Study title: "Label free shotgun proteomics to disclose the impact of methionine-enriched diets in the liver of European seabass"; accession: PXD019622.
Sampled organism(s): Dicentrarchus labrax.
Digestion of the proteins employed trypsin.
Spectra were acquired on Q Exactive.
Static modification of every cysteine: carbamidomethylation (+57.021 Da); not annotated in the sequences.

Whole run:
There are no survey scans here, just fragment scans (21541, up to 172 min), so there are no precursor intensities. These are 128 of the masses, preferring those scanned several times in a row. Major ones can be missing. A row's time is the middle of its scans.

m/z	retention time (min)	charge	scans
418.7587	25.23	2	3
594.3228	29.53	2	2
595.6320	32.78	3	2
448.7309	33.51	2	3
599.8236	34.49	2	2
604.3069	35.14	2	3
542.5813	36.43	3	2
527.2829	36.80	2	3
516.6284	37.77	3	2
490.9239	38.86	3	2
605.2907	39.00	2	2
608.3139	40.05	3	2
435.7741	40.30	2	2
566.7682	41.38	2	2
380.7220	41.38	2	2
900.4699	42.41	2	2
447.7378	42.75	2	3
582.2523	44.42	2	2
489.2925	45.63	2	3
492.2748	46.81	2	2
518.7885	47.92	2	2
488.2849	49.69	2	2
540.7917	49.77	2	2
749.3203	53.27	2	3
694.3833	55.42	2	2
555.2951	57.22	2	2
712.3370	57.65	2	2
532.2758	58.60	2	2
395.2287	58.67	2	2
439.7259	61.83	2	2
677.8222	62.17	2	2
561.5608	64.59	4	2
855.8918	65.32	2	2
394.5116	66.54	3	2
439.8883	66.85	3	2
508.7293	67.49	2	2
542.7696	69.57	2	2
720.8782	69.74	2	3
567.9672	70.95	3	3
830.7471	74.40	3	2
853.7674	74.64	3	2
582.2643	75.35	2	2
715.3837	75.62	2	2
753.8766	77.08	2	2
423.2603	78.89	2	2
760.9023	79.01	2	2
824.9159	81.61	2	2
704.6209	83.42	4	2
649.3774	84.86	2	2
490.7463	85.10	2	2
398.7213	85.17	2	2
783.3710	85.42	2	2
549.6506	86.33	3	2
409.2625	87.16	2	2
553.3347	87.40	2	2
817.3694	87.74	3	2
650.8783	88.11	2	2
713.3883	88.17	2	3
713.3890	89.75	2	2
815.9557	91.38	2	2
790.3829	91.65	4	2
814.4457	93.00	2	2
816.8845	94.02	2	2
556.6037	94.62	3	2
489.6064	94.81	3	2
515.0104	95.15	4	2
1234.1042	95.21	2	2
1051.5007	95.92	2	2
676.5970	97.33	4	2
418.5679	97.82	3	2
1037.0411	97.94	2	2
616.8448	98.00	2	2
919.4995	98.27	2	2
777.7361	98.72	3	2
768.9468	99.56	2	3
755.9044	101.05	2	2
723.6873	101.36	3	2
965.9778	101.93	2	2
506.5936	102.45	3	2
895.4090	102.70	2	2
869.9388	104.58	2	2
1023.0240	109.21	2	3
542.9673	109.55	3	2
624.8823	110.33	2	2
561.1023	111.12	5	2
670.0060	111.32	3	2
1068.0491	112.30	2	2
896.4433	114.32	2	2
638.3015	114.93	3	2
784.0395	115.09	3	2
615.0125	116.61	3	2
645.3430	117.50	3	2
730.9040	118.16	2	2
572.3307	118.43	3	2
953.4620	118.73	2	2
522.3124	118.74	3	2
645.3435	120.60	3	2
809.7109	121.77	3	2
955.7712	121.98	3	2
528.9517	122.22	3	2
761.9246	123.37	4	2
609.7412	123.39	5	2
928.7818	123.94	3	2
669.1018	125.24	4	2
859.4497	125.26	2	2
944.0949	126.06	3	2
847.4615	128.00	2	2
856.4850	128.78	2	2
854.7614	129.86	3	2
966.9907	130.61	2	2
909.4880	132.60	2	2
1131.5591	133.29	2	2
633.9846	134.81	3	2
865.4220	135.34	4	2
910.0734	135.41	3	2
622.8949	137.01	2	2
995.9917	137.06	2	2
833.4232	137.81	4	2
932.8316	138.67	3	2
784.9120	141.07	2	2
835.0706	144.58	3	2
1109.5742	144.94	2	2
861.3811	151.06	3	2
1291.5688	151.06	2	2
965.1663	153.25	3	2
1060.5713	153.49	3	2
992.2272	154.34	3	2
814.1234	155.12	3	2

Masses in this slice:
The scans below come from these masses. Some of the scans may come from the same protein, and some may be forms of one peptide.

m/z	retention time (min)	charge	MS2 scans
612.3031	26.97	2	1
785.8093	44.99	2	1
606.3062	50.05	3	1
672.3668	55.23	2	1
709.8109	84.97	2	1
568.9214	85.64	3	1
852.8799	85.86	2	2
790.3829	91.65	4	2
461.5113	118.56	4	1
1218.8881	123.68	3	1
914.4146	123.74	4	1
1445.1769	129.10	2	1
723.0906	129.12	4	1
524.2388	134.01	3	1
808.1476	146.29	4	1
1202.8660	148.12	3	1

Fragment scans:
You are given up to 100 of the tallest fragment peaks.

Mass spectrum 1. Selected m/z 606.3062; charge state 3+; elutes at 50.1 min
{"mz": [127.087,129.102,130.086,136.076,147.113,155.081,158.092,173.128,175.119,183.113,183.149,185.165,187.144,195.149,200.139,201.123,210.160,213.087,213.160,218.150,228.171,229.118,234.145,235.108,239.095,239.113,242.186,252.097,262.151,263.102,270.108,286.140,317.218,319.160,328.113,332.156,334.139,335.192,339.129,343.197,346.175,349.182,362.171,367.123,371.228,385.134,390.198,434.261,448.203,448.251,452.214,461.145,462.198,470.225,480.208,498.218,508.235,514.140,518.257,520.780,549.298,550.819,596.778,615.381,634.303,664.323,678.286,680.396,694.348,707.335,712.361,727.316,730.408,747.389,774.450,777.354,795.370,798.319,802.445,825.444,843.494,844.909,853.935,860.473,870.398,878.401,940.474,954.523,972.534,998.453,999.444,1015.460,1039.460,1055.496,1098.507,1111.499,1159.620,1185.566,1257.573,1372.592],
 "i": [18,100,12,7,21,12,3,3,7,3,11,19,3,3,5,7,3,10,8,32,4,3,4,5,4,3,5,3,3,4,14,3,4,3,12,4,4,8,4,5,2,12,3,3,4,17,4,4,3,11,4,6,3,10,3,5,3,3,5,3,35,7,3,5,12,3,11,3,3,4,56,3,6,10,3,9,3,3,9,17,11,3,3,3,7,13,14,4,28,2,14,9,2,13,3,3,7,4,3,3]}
Rank 1: KVDFAAGLHTVCGAGDAK
Chance of being right: 99%
Source protein: Homogentisate 1,2-dioxygenase (HGD, E6ZIJ5)
Matched peaks:
129.102: y1-H2O+
130.086: y1-NH3+
147.113: y1+
200.139: y2-H2O+
201.123: y2-NH3+
210.160: b2-H2O+
218.150: y2+
228.171: b2+
343.197: b3+
390.198: y4+
508.235: y10++
518.257: y6+
520.780: b10++
664.323: y14++
678.286: y7+
774.450: a8+
777.354: y8+
795.370: y16++
802.445: b8+
844.909: y17++
878.401: y9+
1015.460: y10+
1185.566: y12+

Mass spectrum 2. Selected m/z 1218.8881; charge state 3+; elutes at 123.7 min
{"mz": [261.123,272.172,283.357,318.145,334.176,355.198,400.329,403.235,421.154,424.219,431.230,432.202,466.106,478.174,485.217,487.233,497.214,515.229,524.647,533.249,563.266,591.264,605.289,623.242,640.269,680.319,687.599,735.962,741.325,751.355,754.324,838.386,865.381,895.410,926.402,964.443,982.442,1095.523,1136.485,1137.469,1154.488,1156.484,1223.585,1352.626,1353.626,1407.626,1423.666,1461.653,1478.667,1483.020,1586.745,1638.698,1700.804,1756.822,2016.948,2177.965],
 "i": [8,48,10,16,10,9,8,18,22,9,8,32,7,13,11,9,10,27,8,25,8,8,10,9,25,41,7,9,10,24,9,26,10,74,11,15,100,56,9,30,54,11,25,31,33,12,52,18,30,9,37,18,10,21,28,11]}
Rank 1: CPGSLPEGQNNPQVCPYGLYAEQLSGSAFTCPR
Chance of being right: 99%
Source protein: Homogentisate 1,2-dioxygenase (HGD, E6ZIJ5)
Matched peaks:
261.123: int PY
272.172: y2+
318.145: int PYG
334.176: int YGL
355.198: int PGSL
421.154: int CPY
431.230: int PYGL
432.202: y3+
478.174: int CPYG
485.217: int PQVC
487.233: a5+
497.214: b5-H2O+
515.229: b5+
533.249: y4+
640.269: int PEGQNN
680.319: y5+
741.325: b7+
751.355: y6+
838.386: y7+
895.410: y8+
926.402: b9+
982.442: y9+
1095.523: y10+
1136.485: b11-H2O+
1137.469: b11-NH3+
1154.488: b11+
1223.585: y11+
1352.626: y12+
1353.626: y12+ iso1
1423.666: y13+
1461.653: b14-NH3+
1478.667: b14+
1638.698: b15+
1756.822: y16+
2016.948: y18+

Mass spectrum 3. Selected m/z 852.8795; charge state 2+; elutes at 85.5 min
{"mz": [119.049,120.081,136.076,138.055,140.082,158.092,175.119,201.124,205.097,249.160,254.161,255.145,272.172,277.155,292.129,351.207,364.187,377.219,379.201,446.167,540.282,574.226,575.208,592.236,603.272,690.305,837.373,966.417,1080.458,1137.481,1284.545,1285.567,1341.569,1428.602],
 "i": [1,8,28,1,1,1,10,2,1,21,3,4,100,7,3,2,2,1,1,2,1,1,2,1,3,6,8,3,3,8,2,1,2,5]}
Rank 1: YLSGFGNEFSSEDPR
Chance of being right: 99%
Source protein: Homogentisate 1,2-dioxygenase (HGD, E6ZIJ5)
Matched peaks:
120.081: F immonium
136.076: Y immonium
158.092: y1-NH3+
175.119: y1+
201.124: int LS
205.097: int GF
249.160: a2+
254.161: y2-H2O+
255.145: y2-NH3+
272.172: y2+
277.155: b2+
292.129: int SGF
364.187: b3+
603.272: y5+
690.305: y6+
837.373: y7+
966.417: y8+
1080.458: y9+
1137.481: y10+
1284.545: y11+
1341.569: y12+
1428.602: y13+

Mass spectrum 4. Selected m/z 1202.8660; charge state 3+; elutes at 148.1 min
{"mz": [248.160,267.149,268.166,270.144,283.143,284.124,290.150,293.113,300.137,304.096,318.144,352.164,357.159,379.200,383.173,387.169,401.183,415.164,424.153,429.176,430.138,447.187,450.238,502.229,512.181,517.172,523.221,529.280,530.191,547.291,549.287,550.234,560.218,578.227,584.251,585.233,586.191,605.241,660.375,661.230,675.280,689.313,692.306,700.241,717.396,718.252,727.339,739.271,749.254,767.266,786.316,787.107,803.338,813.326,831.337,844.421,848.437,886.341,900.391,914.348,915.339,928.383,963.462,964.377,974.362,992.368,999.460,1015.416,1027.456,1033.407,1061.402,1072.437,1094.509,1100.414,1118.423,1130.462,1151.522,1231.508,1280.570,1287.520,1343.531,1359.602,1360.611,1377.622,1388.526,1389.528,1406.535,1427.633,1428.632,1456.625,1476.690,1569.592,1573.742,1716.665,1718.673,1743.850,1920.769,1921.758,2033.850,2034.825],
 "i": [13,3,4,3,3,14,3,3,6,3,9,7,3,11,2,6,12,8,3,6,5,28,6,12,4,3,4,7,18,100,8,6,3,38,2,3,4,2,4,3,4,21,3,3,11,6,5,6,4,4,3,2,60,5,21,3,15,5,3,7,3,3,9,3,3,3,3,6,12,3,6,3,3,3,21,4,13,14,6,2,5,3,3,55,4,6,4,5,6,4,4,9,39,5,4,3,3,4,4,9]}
Rank 1: unassigned

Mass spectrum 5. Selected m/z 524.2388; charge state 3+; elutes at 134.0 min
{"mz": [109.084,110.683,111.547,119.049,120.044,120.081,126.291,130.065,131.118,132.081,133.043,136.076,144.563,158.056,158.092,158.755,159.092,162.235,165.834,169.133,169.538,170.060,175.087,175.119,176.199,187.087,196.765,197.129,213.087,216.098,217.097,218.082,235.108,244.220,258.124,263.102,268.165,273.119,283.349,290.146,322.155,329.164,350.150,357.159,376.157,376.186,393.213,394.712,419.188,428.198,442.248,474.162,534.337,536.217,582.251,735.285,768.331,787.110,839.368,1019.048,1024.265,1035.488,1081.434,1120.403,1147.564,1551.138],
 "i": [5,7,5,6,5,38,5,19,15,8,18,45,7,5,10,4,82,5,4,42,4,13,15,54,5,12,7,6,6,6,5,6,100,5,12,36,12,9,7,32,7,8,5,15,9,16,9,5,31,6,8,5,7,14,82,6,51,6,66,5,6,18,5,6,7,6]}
Rank 1: DFLCPVAWYEDR
Chance of being right: 99%
Source protein: Homogentisate 1,2-dioxygenase (HGD, E6ZIJ5)
Matched peaks:
120.081: F immonium
133.043: C(cam) immonium
136.076: Y immonium
158.092: y1-NH3+
159.092: W immonium
169.133: int PV-CO
175.119: y1+
197.129: int PV
235.108: a2+
258.124: int AW
263.102: b2+
268.165: int PVA
273.119: y2-NH3+
290.146: y2+
322.155: int WY-CO
350.150: int WY
357.159: int CPV
376.157: y5-NH3++
376.186: b3+
419.188: y3+
428.198: int CPVA
536.217: b4+
582.251: y4+
768.331: y5+
839.368: y6+
1035.488: y8+

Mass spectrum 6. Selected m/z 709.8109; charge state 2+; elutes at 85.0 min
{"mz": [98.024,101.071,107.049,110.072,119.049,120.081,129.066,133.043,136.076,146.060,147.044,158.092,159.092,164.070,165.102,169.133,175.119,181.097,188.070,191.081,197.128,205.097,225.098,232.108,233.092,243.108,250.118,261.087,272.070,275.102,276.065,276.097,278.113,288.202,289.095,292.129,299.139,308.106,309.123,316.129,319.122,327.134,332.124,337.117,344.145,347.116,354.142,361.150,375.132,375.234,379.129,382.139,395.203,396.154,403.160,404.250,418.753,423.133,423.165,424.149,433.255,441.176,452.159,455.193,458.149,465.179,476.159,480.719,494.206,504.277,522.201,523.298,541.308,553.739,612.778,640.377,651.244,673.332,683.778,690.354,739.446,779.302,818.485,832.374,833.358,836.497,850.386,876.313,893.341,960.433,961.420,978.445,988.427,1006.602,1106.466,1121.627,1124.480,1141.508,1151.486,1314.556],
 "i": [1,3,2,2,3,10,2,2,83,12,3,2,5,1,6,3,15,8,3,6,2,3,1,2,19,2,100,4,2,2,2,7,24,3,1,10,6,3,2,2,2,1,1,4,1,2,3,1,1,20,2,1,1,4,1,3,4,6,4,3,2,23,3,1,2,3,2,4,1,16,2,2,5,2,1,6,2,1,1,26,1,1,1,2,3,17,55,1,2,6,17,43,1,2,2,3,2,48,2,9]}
Rank 1: NYYQCWESLR
Chance of being right: 99%
Source protein: Homogentisate 1,2-dioxygenase (HGD, E6ZIJ5)
Matched peaks:
101.071: Q immonium
133.043: C(cam) immonium
136.076: Y immonium
158.092: y1-NH3+
159.092: W immonium
175.119: y1+
250.118: a2+
261.087: b2-NH3+
278.113: b2+
288.202: y2+
289.095: int QC
292.129: int YQ
299.139: int YY-CO
316.129: int WE
319.122: int CW-CO
327.134: int YY
347.116: int CW
375.234: y3+
403.160: int WES
423.165: b3-H2O+
424.149: b3-NH3+
441.176: b3+
452.159: int YQC
455.193: int YYQ
458.149: int CWE-H2O
476.159: int CWE
480.719: y7-H2O++
504.277: y4+
673.332: y5-NH3+
690.354: y5+
832.374: y6-H2O+
833.358: y6-NH3+
850.386: y6+
960.433: y7-H2O+
961.420: y7-NH3+
978.445: y7+
1124.480: y8-NH3+
1141.508: y8+

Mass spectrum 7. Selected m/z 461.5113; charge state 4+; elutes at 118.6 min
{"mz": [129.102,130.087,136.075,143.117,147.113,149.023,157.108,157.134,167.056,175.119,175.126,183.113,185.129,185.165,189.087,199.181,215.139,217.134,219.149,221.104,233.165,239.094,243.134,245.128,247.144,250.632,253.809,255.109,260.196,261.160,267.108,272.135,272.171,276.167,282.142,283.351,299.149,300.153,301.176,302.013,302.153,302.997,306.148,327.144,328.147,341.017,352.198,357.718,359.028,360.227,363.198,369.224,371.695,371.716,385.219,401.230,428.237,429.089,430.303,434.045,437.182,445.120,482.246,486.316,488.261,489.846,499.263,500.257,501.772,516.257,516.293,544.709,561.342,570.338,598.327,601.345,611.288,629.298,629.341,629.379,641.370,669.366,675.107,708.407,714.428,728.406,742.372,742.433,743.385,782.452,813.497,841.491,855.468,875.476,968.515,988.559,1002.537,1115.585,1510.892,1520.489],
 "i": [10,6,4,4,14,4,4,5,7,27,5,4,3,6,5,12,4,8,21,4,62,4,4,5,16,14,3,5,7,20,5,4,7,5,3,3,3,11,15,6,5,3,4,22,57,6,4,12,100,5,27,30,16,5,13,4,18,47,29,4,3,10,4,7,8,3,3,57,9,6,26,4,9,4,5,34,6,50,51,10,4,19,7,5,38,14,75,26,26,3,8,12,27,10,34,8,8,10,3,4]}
Rank 1: STRPGVAIADFVIFPPR
Chance of being right: 90%
Source protein: Homogentisate 1,2-dioxygenase (HGD, E6ZIJ5)
Matched peaks:
157.108: y1-H2O+
175.119: y1+
189.087: b2+
272.171: y2+
352.198: y3-NH3+
369.224: y3+
499.263: b5+
516.293: y4+
570.338: a6+
598.327: b6+
629.379: y5+
641.370: a7+
669.366: b7+
782.452: b8+
968.515: b10+
1115.585: b11+

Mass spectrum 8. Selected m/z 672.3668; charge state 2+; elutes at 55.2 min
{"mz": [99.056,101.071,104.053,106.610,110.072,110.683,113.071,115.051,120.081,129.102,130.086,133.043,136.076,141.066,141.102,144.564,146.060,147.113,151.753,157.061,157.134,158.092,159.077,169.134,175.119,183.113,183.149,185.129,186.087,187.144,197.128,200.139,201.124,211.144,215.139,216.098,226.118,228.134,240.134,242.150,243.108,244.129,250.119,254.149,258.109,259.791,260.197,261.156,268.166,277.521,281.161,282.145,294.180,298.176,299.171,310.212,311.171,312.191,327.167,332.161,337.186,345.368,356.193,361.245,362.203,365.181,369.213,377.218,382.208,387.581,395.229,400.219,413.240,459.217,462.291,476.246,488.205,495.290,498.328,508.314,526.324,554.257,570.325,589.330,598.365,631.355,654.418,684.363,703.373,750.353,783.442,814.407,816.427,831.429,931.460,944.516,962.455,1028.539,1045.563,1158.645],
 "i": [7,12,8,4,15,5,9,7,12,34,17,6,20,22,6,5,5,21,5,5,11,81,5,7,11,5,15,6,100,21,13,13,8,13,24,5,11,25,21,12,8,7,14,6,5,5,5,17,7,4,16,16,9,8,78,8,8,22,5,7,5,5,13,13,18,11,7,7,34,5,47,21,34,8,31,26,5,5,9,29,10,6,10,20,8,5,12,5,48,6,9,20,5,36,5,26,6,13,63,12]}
Rank 1: NALTLQNLNTNK
Chance of being right: 99%
Source protein: Alkaline phosphatase (alpl, A0A8C4HVE8)
Matched peaks:
101.071: Q immonium
129.102: y1-H2O+
130.086: y1-NH3+
147.113: y1+
157.134: int AL-CO
158.092: a2+
185.129: int AL
186.087: b2+
187.144: int LT-CO
197.128: int LT-H2O
200.139: int NL-CO
215.139: int LT
216.098: int NT
228.134: int NL
242.150: int LQ
243.108: int QN
244.129: y2-NH3+
261.156: y2+
281.161: b3-H2O+
282.145: b3-NH3+
299.171: b3+
356.193: int LQN
362.203: y3+
382.208: b4-H2O+
400.219: b4+
459.217: y4-NH3+
476.246: y4+
495.290: b5-H2O+
589.330: y5+
703.373: y6+
814.407: y7-NH3+
831.429: y7+
944.516: y8+
1028.539: y9-NH3+
1045.563: y9+
1158.645: y10+

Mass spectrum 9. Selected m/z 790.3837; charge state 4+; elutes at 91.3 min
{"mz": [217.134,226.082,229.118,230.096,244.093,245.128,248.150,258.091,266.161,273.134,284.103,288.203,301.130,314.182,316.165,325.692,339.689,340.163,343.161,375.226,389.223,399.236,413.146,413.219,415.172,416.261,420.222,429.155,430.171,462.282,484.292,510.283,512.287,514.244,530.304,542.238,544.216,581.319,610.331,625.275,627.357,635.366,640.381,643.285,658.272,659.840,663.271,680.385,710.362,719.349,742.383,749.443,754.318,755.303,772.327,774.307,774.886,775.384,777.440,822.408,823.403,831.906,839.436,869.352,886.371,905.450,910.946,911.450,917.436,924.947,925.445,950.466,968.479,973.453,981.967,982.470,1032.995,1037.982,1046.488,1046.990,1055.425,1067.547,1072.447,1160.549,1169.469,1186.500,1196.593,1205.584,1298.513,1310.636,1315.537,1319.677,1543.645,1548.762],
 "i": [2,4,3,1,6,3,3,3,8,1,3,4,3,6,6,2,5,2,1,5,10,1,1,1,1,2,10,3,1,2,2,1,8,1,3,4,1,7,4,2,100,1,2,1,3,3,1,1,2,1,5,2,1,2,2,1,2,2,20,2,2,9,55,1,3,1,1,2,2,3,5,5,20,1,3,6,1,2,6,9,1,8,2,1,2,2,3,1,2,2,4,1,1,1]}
Rank 1: HKPFAPVPCGNLTENWNEVEPDPNQLR
Chance of being right: 99%
Source protein: Homogentisate 1,2-dioxygenase (HGD, E6ZIJ5)
Matched peaks:
217.134: int PF-CO
226.082: int EN-H2O
229.118: int EV
230.096: int PC-CO
244.093: int EN
245.128: int PF
248.150: b2-H2O+
258.091: int PC
266.161: b2+
273.134: int NW-CO
288.203: y2+
301.130: int NW
314.182: y5++
316.165: int PFA
339.689: b6++
340.163: int PNQ
343.161: int NEV
389.223: b7++
399.236: y3-NH3+
413.219: int PFAP
415.172: int NWN
416.261: y3+
420.222: y7++
429.155: int PCGN
430.171: int ENW
510.283: b4+
512.287: int PFAPV
530.304: y4+
542.238: int PCGNL
544.216: int ENWN
581.319: b5+
610.331: y5-NH3+
625.275: int PVPCGN
627.357: y5+
643.285: int PCGNLT
659.840: b12++
710.362: b13++
742.383: y6+
749.443: a7+
774.886: b14++
775.384: b14++ iso1
777.440: b7+
822.408: y7-NH3+
831.906: b15++
839.436: y7+
924.947: b16++
925.445: b16++ iso1
950.466: y8-H2O+
968.479: y8+
973.453: b17-NH3++
981.967: b17++
982.470: b17++ iso1
1037.982: b18-NH3++
1046.488: b18++
1046.990: b18++ iso1
1067.547: y9+
1160.549: b20++
1196.593: y10+
1205.584: b11+
1310.636: y11+
1548.762: b14+

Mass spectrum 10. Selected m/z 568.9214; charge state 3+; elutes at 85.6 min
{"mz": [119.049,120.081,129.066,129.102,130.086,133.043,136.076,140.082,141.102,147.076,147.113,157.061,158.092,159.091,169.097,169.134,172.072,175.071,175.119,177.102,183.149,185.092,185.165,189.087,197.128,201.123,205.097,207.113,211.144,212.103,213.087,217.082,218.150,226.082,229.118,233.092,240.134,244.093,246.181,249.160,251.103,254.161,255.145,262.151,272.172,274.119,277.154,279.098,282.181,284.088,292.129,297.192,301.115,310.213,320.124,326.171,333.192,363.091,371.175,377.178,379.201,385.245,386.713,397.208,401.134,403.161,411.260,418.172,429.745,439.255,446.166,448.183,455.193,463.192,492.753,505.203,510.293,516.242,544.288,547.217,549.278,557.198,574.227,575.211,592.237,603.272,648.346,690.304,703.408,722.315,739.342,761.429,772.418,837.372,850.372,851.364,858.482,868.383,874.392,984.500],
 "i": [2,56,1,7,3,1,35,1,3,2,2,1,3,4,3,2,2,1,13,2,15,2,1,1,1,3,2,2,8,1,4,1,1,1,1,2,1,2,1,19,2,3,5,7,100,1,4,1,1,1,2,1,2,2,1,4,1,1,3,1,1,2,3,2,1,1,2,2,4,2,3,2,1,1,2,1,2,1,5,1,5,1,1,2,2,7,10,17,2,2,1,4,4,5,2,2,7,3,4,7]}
Same neutral mass as scan 3, at another charge and at about the same time. Recurring here: scan 3's b2+, y1+, y2+, y5+, y6+ and y7+.
Rank 1: YLSGFGNEFSSEDPR
Chance of being right: 99%
Source protein: Homogentisate 1,2-dioxygenase (HGD, E6ZIJ5)
Matched peaks:
120.081: F immonium
136.076: Y immonium
147.076: int SS-CO
157.061: int SS-H2O
158.092: y1-NH3+
172.072: int GN
175.071: int SS
175.119: y1+
177.102: int GF-CO
185.092: int DP-CO
189.087: int SE-CO
201.123: int LS
205.097: int GF
213.087: int DP
217.082: int SE
226.082: int NE-H2O
244.093: int NE
249.160: a2+
254.161: y2-H2O+
255.145: y2-NH3+
272.172: y2+
274.119: int SGF-H2O
277.154: b2+
292.129: int SGF
301.115: int GNE
448.183: int FGNE
516.242: y4+
603.272: y5+
690.304: y6+
722.315: b7-NH3+
739.342: b7+
837.372: y7+
850.372: b8-H2O+
851.364: b8-NH3+
868.383: b8+
Probable co-eluting peptide: APLDIPIPDPAKEEAK [z=3] - y1+ 147.113, b2+ 169.097, y2+ 218.150, b3+ 282.181, b4+ 397.208, b5+ 510.293, y7+ 772.418, y9+ 984.500

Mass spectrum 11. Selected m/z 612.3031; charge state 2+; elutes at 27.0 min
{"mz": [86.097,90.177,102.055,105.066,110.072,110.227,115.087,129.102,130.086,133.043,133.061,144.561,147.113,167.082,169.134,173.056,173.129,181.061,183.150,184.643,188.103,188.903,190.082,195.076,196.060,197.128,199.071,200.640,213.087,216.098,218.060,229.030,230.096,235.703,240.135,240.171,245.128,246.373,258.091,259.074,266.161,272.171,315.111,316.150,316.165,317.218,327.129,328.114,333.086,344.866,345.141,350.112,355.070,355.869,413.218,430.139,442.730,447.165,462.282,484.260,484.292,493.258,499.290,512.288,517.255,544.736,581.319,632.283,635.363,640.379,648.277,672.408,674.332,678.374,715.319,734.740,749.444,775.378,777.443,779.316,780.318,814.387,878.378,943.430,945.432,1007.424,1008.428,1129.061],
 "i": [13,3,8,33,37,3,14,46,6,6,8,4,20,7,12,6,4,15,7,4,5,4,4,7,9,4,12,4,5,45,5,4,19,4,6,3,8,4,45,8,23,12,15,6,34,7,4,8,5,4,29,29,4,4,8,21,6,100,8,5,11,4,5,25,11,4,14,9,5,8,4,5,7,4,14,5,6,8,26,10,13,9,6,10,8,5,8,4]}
Relative to scan 9, the neutral mass is about 1934.91 Da lighter. Recurring here: scan 9's b2+, b5+ and b7+.
Rank 1: HKPFAPVPCGN
Chance of being right: 98%
Source protein: Homogentisate 1,2-dioxygenase (HGD, E6ZIJ5)
Matched peaks:
110.072: H immonium
133.043: C(cam) immonium
133.061: y1+
173.056: y2-NH3+
190.082: y2+
266.161: b2+
315.111: int PCG
316.165: int PFA
333.086: y3-NH3+
350.112: y3+
413.218: int PFAP
430.139: y4-NH3+
447.165: y4+
493.258: b4-NH3+
512.288: int PFAPV
581.319: b5+
678.374: b6+
749.444: a7+
777.443: b7+

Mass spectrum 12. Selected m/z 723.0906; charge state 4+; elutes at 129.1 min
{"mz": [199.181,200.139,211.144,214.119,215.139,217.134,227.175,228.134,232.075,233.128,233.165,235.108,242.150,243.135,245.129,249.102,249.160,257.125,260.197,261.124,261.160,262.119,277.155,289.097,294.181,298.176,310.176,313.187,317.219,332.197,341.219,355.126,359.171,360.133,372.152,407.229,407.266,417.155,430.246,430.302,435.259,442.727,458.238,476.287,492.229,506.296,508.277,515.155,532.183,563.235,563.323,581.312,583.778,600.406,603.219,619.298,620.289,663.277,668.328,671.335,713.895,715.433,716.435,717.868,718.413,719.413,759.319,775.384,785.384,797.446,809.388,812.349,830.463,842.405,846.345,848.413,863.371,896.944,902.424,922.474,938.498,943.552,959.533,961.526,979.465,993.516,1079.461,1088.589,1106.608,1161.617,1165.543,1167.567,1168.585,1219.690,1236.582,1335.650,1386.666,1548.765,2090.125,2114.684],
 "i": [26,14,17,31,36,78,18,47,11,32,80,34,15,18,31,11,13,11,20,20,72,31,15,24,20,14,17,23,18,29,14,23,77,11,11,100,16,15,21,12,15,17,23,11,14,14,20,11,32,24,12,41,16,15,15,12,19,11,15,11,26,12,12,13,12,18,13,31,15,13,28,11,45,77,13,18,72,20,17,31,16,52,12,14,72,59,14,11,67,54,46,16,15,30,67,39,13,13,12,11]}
Rank 1: LFACQQDFSPFNVVAWHGNYTPYK
Chance of being right: 99%
Source protein: Homogentisate 1,2-dioxygenase (HGD, E6ZIJ5)
Matched peaks:
233.165: a2+
261.160: b2+
310.176: y2+
313.187: int NVV
332.197: b3+
359.171: int PFN
360.133: int ACQ
372.152: int QQD
407.229: y3+
417.155: int CQQ
458.238: int PFNV
492.229: b4+
508.277: y4+
532.183: int CQQD
620.289: b5+
668.328: y11++
671.335: y5+
717.868: y12++
785.384: y6+
842.405: y7+
846.345: b7-NH3+
848.413: y14++
863.371: b7+
896.944: y15++
979.465: y8+
1079.461: b9-H2O+
1165.543: y9+
1236.582: y10+
1335.650: y11+
1548.765: y13+

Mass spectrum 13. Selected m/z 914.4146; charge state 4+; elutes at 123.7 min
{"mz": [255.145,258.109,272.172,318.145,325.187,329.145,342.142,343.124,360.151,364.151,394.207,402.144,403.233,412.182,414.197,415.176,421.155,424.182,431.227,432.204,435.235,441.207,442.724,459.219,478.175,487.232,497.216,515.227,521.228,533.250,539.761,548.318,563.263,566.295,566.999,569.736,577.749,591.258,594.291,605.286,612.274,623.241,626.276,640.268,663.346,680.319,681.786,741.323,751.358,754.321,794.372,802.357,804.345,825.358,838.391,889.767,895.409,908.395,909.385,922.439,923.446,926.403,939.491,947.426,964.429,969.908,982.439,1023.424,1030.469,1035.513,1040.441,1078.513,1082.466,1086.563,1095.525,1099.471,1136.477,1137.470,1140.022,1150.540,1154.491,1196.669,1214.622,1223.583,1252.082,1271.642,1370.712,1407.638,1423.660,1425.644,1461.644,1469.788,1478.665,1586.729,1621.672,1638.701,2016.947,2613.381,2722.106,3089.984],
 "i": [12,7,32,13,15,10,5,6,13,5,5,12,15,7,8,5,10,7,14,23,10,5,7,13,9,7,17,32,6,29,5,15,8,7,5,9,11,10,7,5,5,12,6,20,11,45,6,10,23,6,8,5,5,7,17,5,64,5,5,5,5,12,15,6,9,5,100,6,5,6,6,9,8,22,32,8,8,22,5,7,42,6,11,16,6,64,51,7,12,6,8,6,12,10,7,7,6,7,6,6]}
The same neutral mass as scan 2, in a different charge state and at about the same time. Shared peaks include that scan's y6+, y7+, y8+, y9+, y10+, y11+, y13+ and y18+.
Rank 1: CPGSLPEGQNNPQVCPYGLYAEQLSGSAFTCPR
Chance of being right: 99%
Source protein: Homogentisate 1,2-dioxygenase (HGD, E6ZIJ5)
Matched peaks:
255.145: y2-NH3+
258.109: int EQ
272.172: y2+
318.145: int PYG
325.187: int PQV
329.145: int AEQ
364.151: int YAE
402.144: b4+
412.182: int PEGQ
415.176: y3-NH3+
421.155: int CPY
431.227: int PYGL
432.204: y3+
478.175: int CPYG
487.232: a5+
497.216: b5-H2O+
515.227: b5+
533.250: y4+
594.291: int PYGLY
640.268: int PEGQNN
680.319: y5+
741.323: b7+
751.358: y6+
838.391: y7+
895.409: y8+
908.395: b9-H2O+
909.385: b9-NH3+
926.403: b9+
964.429: y9-H2O+
982.439: y9+
1023.424: b10-NH3+
1040.441: b10+
1095.525: y10+
1136.477: b11-H2O+
1137.470: b11-NH3+
1154.491: b11+
1223.583: y11+
1423.660: y13+
1461.644: b14-NH3+
1478.665: b14+
1586.729: y14+
1621.672: b15-NH3+
1638.701: b15+
2016.947: y18+

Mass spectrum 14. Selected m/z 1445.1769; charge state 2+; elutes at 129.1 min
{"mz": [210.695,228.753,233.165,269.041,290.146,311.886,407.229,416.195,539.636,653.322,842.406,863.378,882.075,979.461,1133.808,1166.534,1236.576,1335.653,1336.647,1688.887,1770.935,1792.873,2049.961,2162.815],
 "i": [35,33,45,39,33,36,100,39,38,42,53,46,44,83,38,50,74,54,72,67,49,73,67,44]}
The same neutral mass as scan 12, at another charge and at about the same time. The peaks in common include scan 12's b7+, y3+, y7+, y8+, y10+ and y11+.
Rank 1: LFACQQDFSPFNVVAWHGNYTPYK
Chance of being right: 90%
Source protein: Homogentisate 1,2-dioxygenase (HGD, E6ZIJ5)
Matched peaks:
233.165: a2+
407.229: y3+
653.322: y5-H2O+
842.406: y7+
863.378: b7+
979.461: y8+
1236.576: y10+
1335.653: y11+
1336.647: y11+ iso1
1792.873: y15+

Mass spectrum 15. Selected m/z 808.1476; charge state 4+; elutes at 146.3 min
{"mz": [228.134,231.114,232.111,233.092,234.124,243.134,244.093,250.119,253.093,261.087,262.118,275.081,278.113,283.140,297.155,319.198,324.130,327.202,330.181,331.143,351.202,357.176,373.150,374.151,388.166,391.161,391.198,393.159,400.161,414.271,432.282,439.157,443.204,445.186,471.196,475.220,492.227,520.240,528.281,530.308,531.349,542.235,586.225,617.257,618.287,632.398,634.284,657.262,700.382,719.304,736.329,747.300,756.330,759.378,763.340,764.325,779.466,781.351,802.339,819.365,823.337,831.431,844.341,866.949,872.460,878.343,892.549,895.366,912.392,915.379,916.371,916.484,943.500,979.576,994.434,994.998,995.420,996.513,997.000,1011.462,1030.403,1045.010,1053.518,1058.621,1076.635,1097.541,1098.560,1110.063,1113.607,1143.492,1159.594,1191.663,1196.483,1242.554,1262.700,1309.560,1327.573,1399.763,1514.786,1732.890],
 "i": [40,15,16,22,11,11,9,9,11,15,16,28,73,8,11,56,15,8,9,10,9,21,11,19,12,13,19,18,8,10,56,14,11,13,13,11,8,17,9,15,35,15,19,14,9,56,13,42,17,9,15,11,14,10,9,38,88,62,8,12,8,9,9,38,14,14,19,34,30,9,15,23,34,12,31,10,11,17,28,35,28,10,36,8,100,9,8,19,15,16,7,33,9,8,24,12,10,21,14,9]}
Rank 1: YNLENFMVINCVAFDHADPSIFTVLTAK
Chance of being right: 99%
Source protein: Homogentisate 1,2-dioxygenase (HGD, E6ZIJ5)
Matched peaks:
228.134: int NL
231.114: int MV
234.124: int NF-CO
243.134: int LE
244.093: int EN
250.119: a2+
253.093: int DH
261.087: b2-NH3+
262.118: int NF
275.081: int NC
278.113: b2+
319.198: y3+
324.130: int DHA
327.202: int VIN
331.143: int CVA
357.176: int NLE
373.150: int ENF-H2O
374.151: int NCV
388.166: int INC
391.161: int ENF
391.198: b3+
393.159: int NFM
400.161: int FDH
414.271: y4-H2O+
432.282: y4+
439.157: int DHAD
445.186: int NCVA
471.196: int AFDH
492.227: int NFMV
520.240: b4+
530.308: y10-NH3++
531.349: y5+
617.257: b5-NH3+
632.398: y6+
634.284: b5+
700.382: y13++
763.340: b6-H2O+
764.325: b6-NH3+
779.466: y7+
781.351: b6+
831.431: y15++
866.949: y16++
892.549: y8+
895.366: b7-NH3+
912.392: b7+
916.484: y17++
979.576: y9+
994.434: b8-NH3+
1011.462: b8+
1045.010: y19-NH3++
1053.518: y19++
1058.621: y10-H2O+
1076.635: y10+
1110.063: y20++
1159.594: y21++
1191.663: y11+
1262.700: y12+
1399.763: y13+
1514.786: y14+
1732.890: y16+

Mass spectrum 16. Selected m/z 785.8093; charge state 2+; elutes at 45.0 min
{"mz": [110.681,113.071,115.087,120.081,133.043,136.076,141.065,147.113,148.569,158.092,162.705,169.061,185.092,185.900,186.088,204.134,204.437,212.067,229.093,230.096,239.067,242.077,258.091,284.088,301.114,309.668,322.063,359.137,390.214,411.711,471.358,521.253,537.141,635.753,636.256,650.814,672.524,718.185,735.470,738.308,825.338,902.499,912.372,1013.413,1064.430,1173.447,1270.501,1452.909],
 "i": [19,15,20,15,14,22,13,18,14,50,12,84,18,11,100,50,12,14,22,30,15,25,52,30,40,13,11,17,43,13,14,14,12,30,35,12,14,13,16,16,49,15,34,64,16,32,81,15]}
Rank 1: NADPCTSSGCMWGK
Chance of being right: 99%
Source protein: Metalloendopeptidase (A0A8C4I9E4)
Matched peaks:
133.043: C(cam) immonium
147.113: y1+
158.092: a2+
169.061: b2-NH3+
186.088: b2+
204.134: y2+
230.096: int PC-CO
258.091: int PC
284.088: b3-NH3+
301.114: b3+
359.137: int PCT
390.214: y3+
521.253: y4+
635.753: y11++
636.256: y11++ iso1
738.308: y6+
825.338: y7+
912.372: y8+
1013.413: y9+
1173.447: y10+
1270.501: y11+

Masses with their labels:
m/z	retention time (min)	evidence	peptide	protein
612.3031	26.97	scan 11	HKPFAPVPCGN	HGD
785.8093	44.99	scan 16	NADPCTSSGCMWGK	Metalloendopeptidase (A0A8C4I9E4)
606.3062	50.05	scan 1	KVDFAAGLHTVCGAGDAK	HGD
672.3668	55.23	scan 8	NALTLQNLNTNK	alpl
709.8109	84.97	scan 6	NYYQCWESLR	HGD
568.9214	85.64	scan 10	YLSGFGNEFSSEDPR	HGD
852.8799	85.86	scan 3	YLSGFGNEFSSEDPR	HGD
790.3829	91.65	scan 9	HKPFAPVPCGNLTENWNEVEPDPNQLR	HGD
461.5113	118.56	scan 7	STRPGVAIADFVIFPPR	HGD
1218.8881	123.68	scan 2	CPGSLPEGQNNPQVCPYGLYAEQLSGSAFTCPR	HGD
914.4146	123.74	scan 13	CPGSLPEGQNNPQVCPYGLYAEQLSGSAFTCPR	HGD
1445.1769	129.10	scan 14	LFACQQDFSPFNVVAWHGNYTPYK	HGD
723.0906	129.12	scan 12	LFACQQDFSPFNVVAWHGNYTPYK	HGD
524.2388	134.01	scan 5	DFLCPVAWYEDR	HGD
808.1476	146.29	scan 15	YNLENFMVINCVAFDHADPSIFTVLTAK	HGD
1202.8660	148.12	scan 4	unassigned	-

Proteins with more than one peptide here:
- Scans 1, 2, 3, 5, 6, 7, 9, 10, 11, 12, 13, 14 and 15: 10 peptides of Homogentisate 1,2-dioxygenase (HGD, E6ZIJ5). These scans cover residues 6-53, 70-96, 109-126, 226-237, 253-321 and 422-431 of its 443 residues.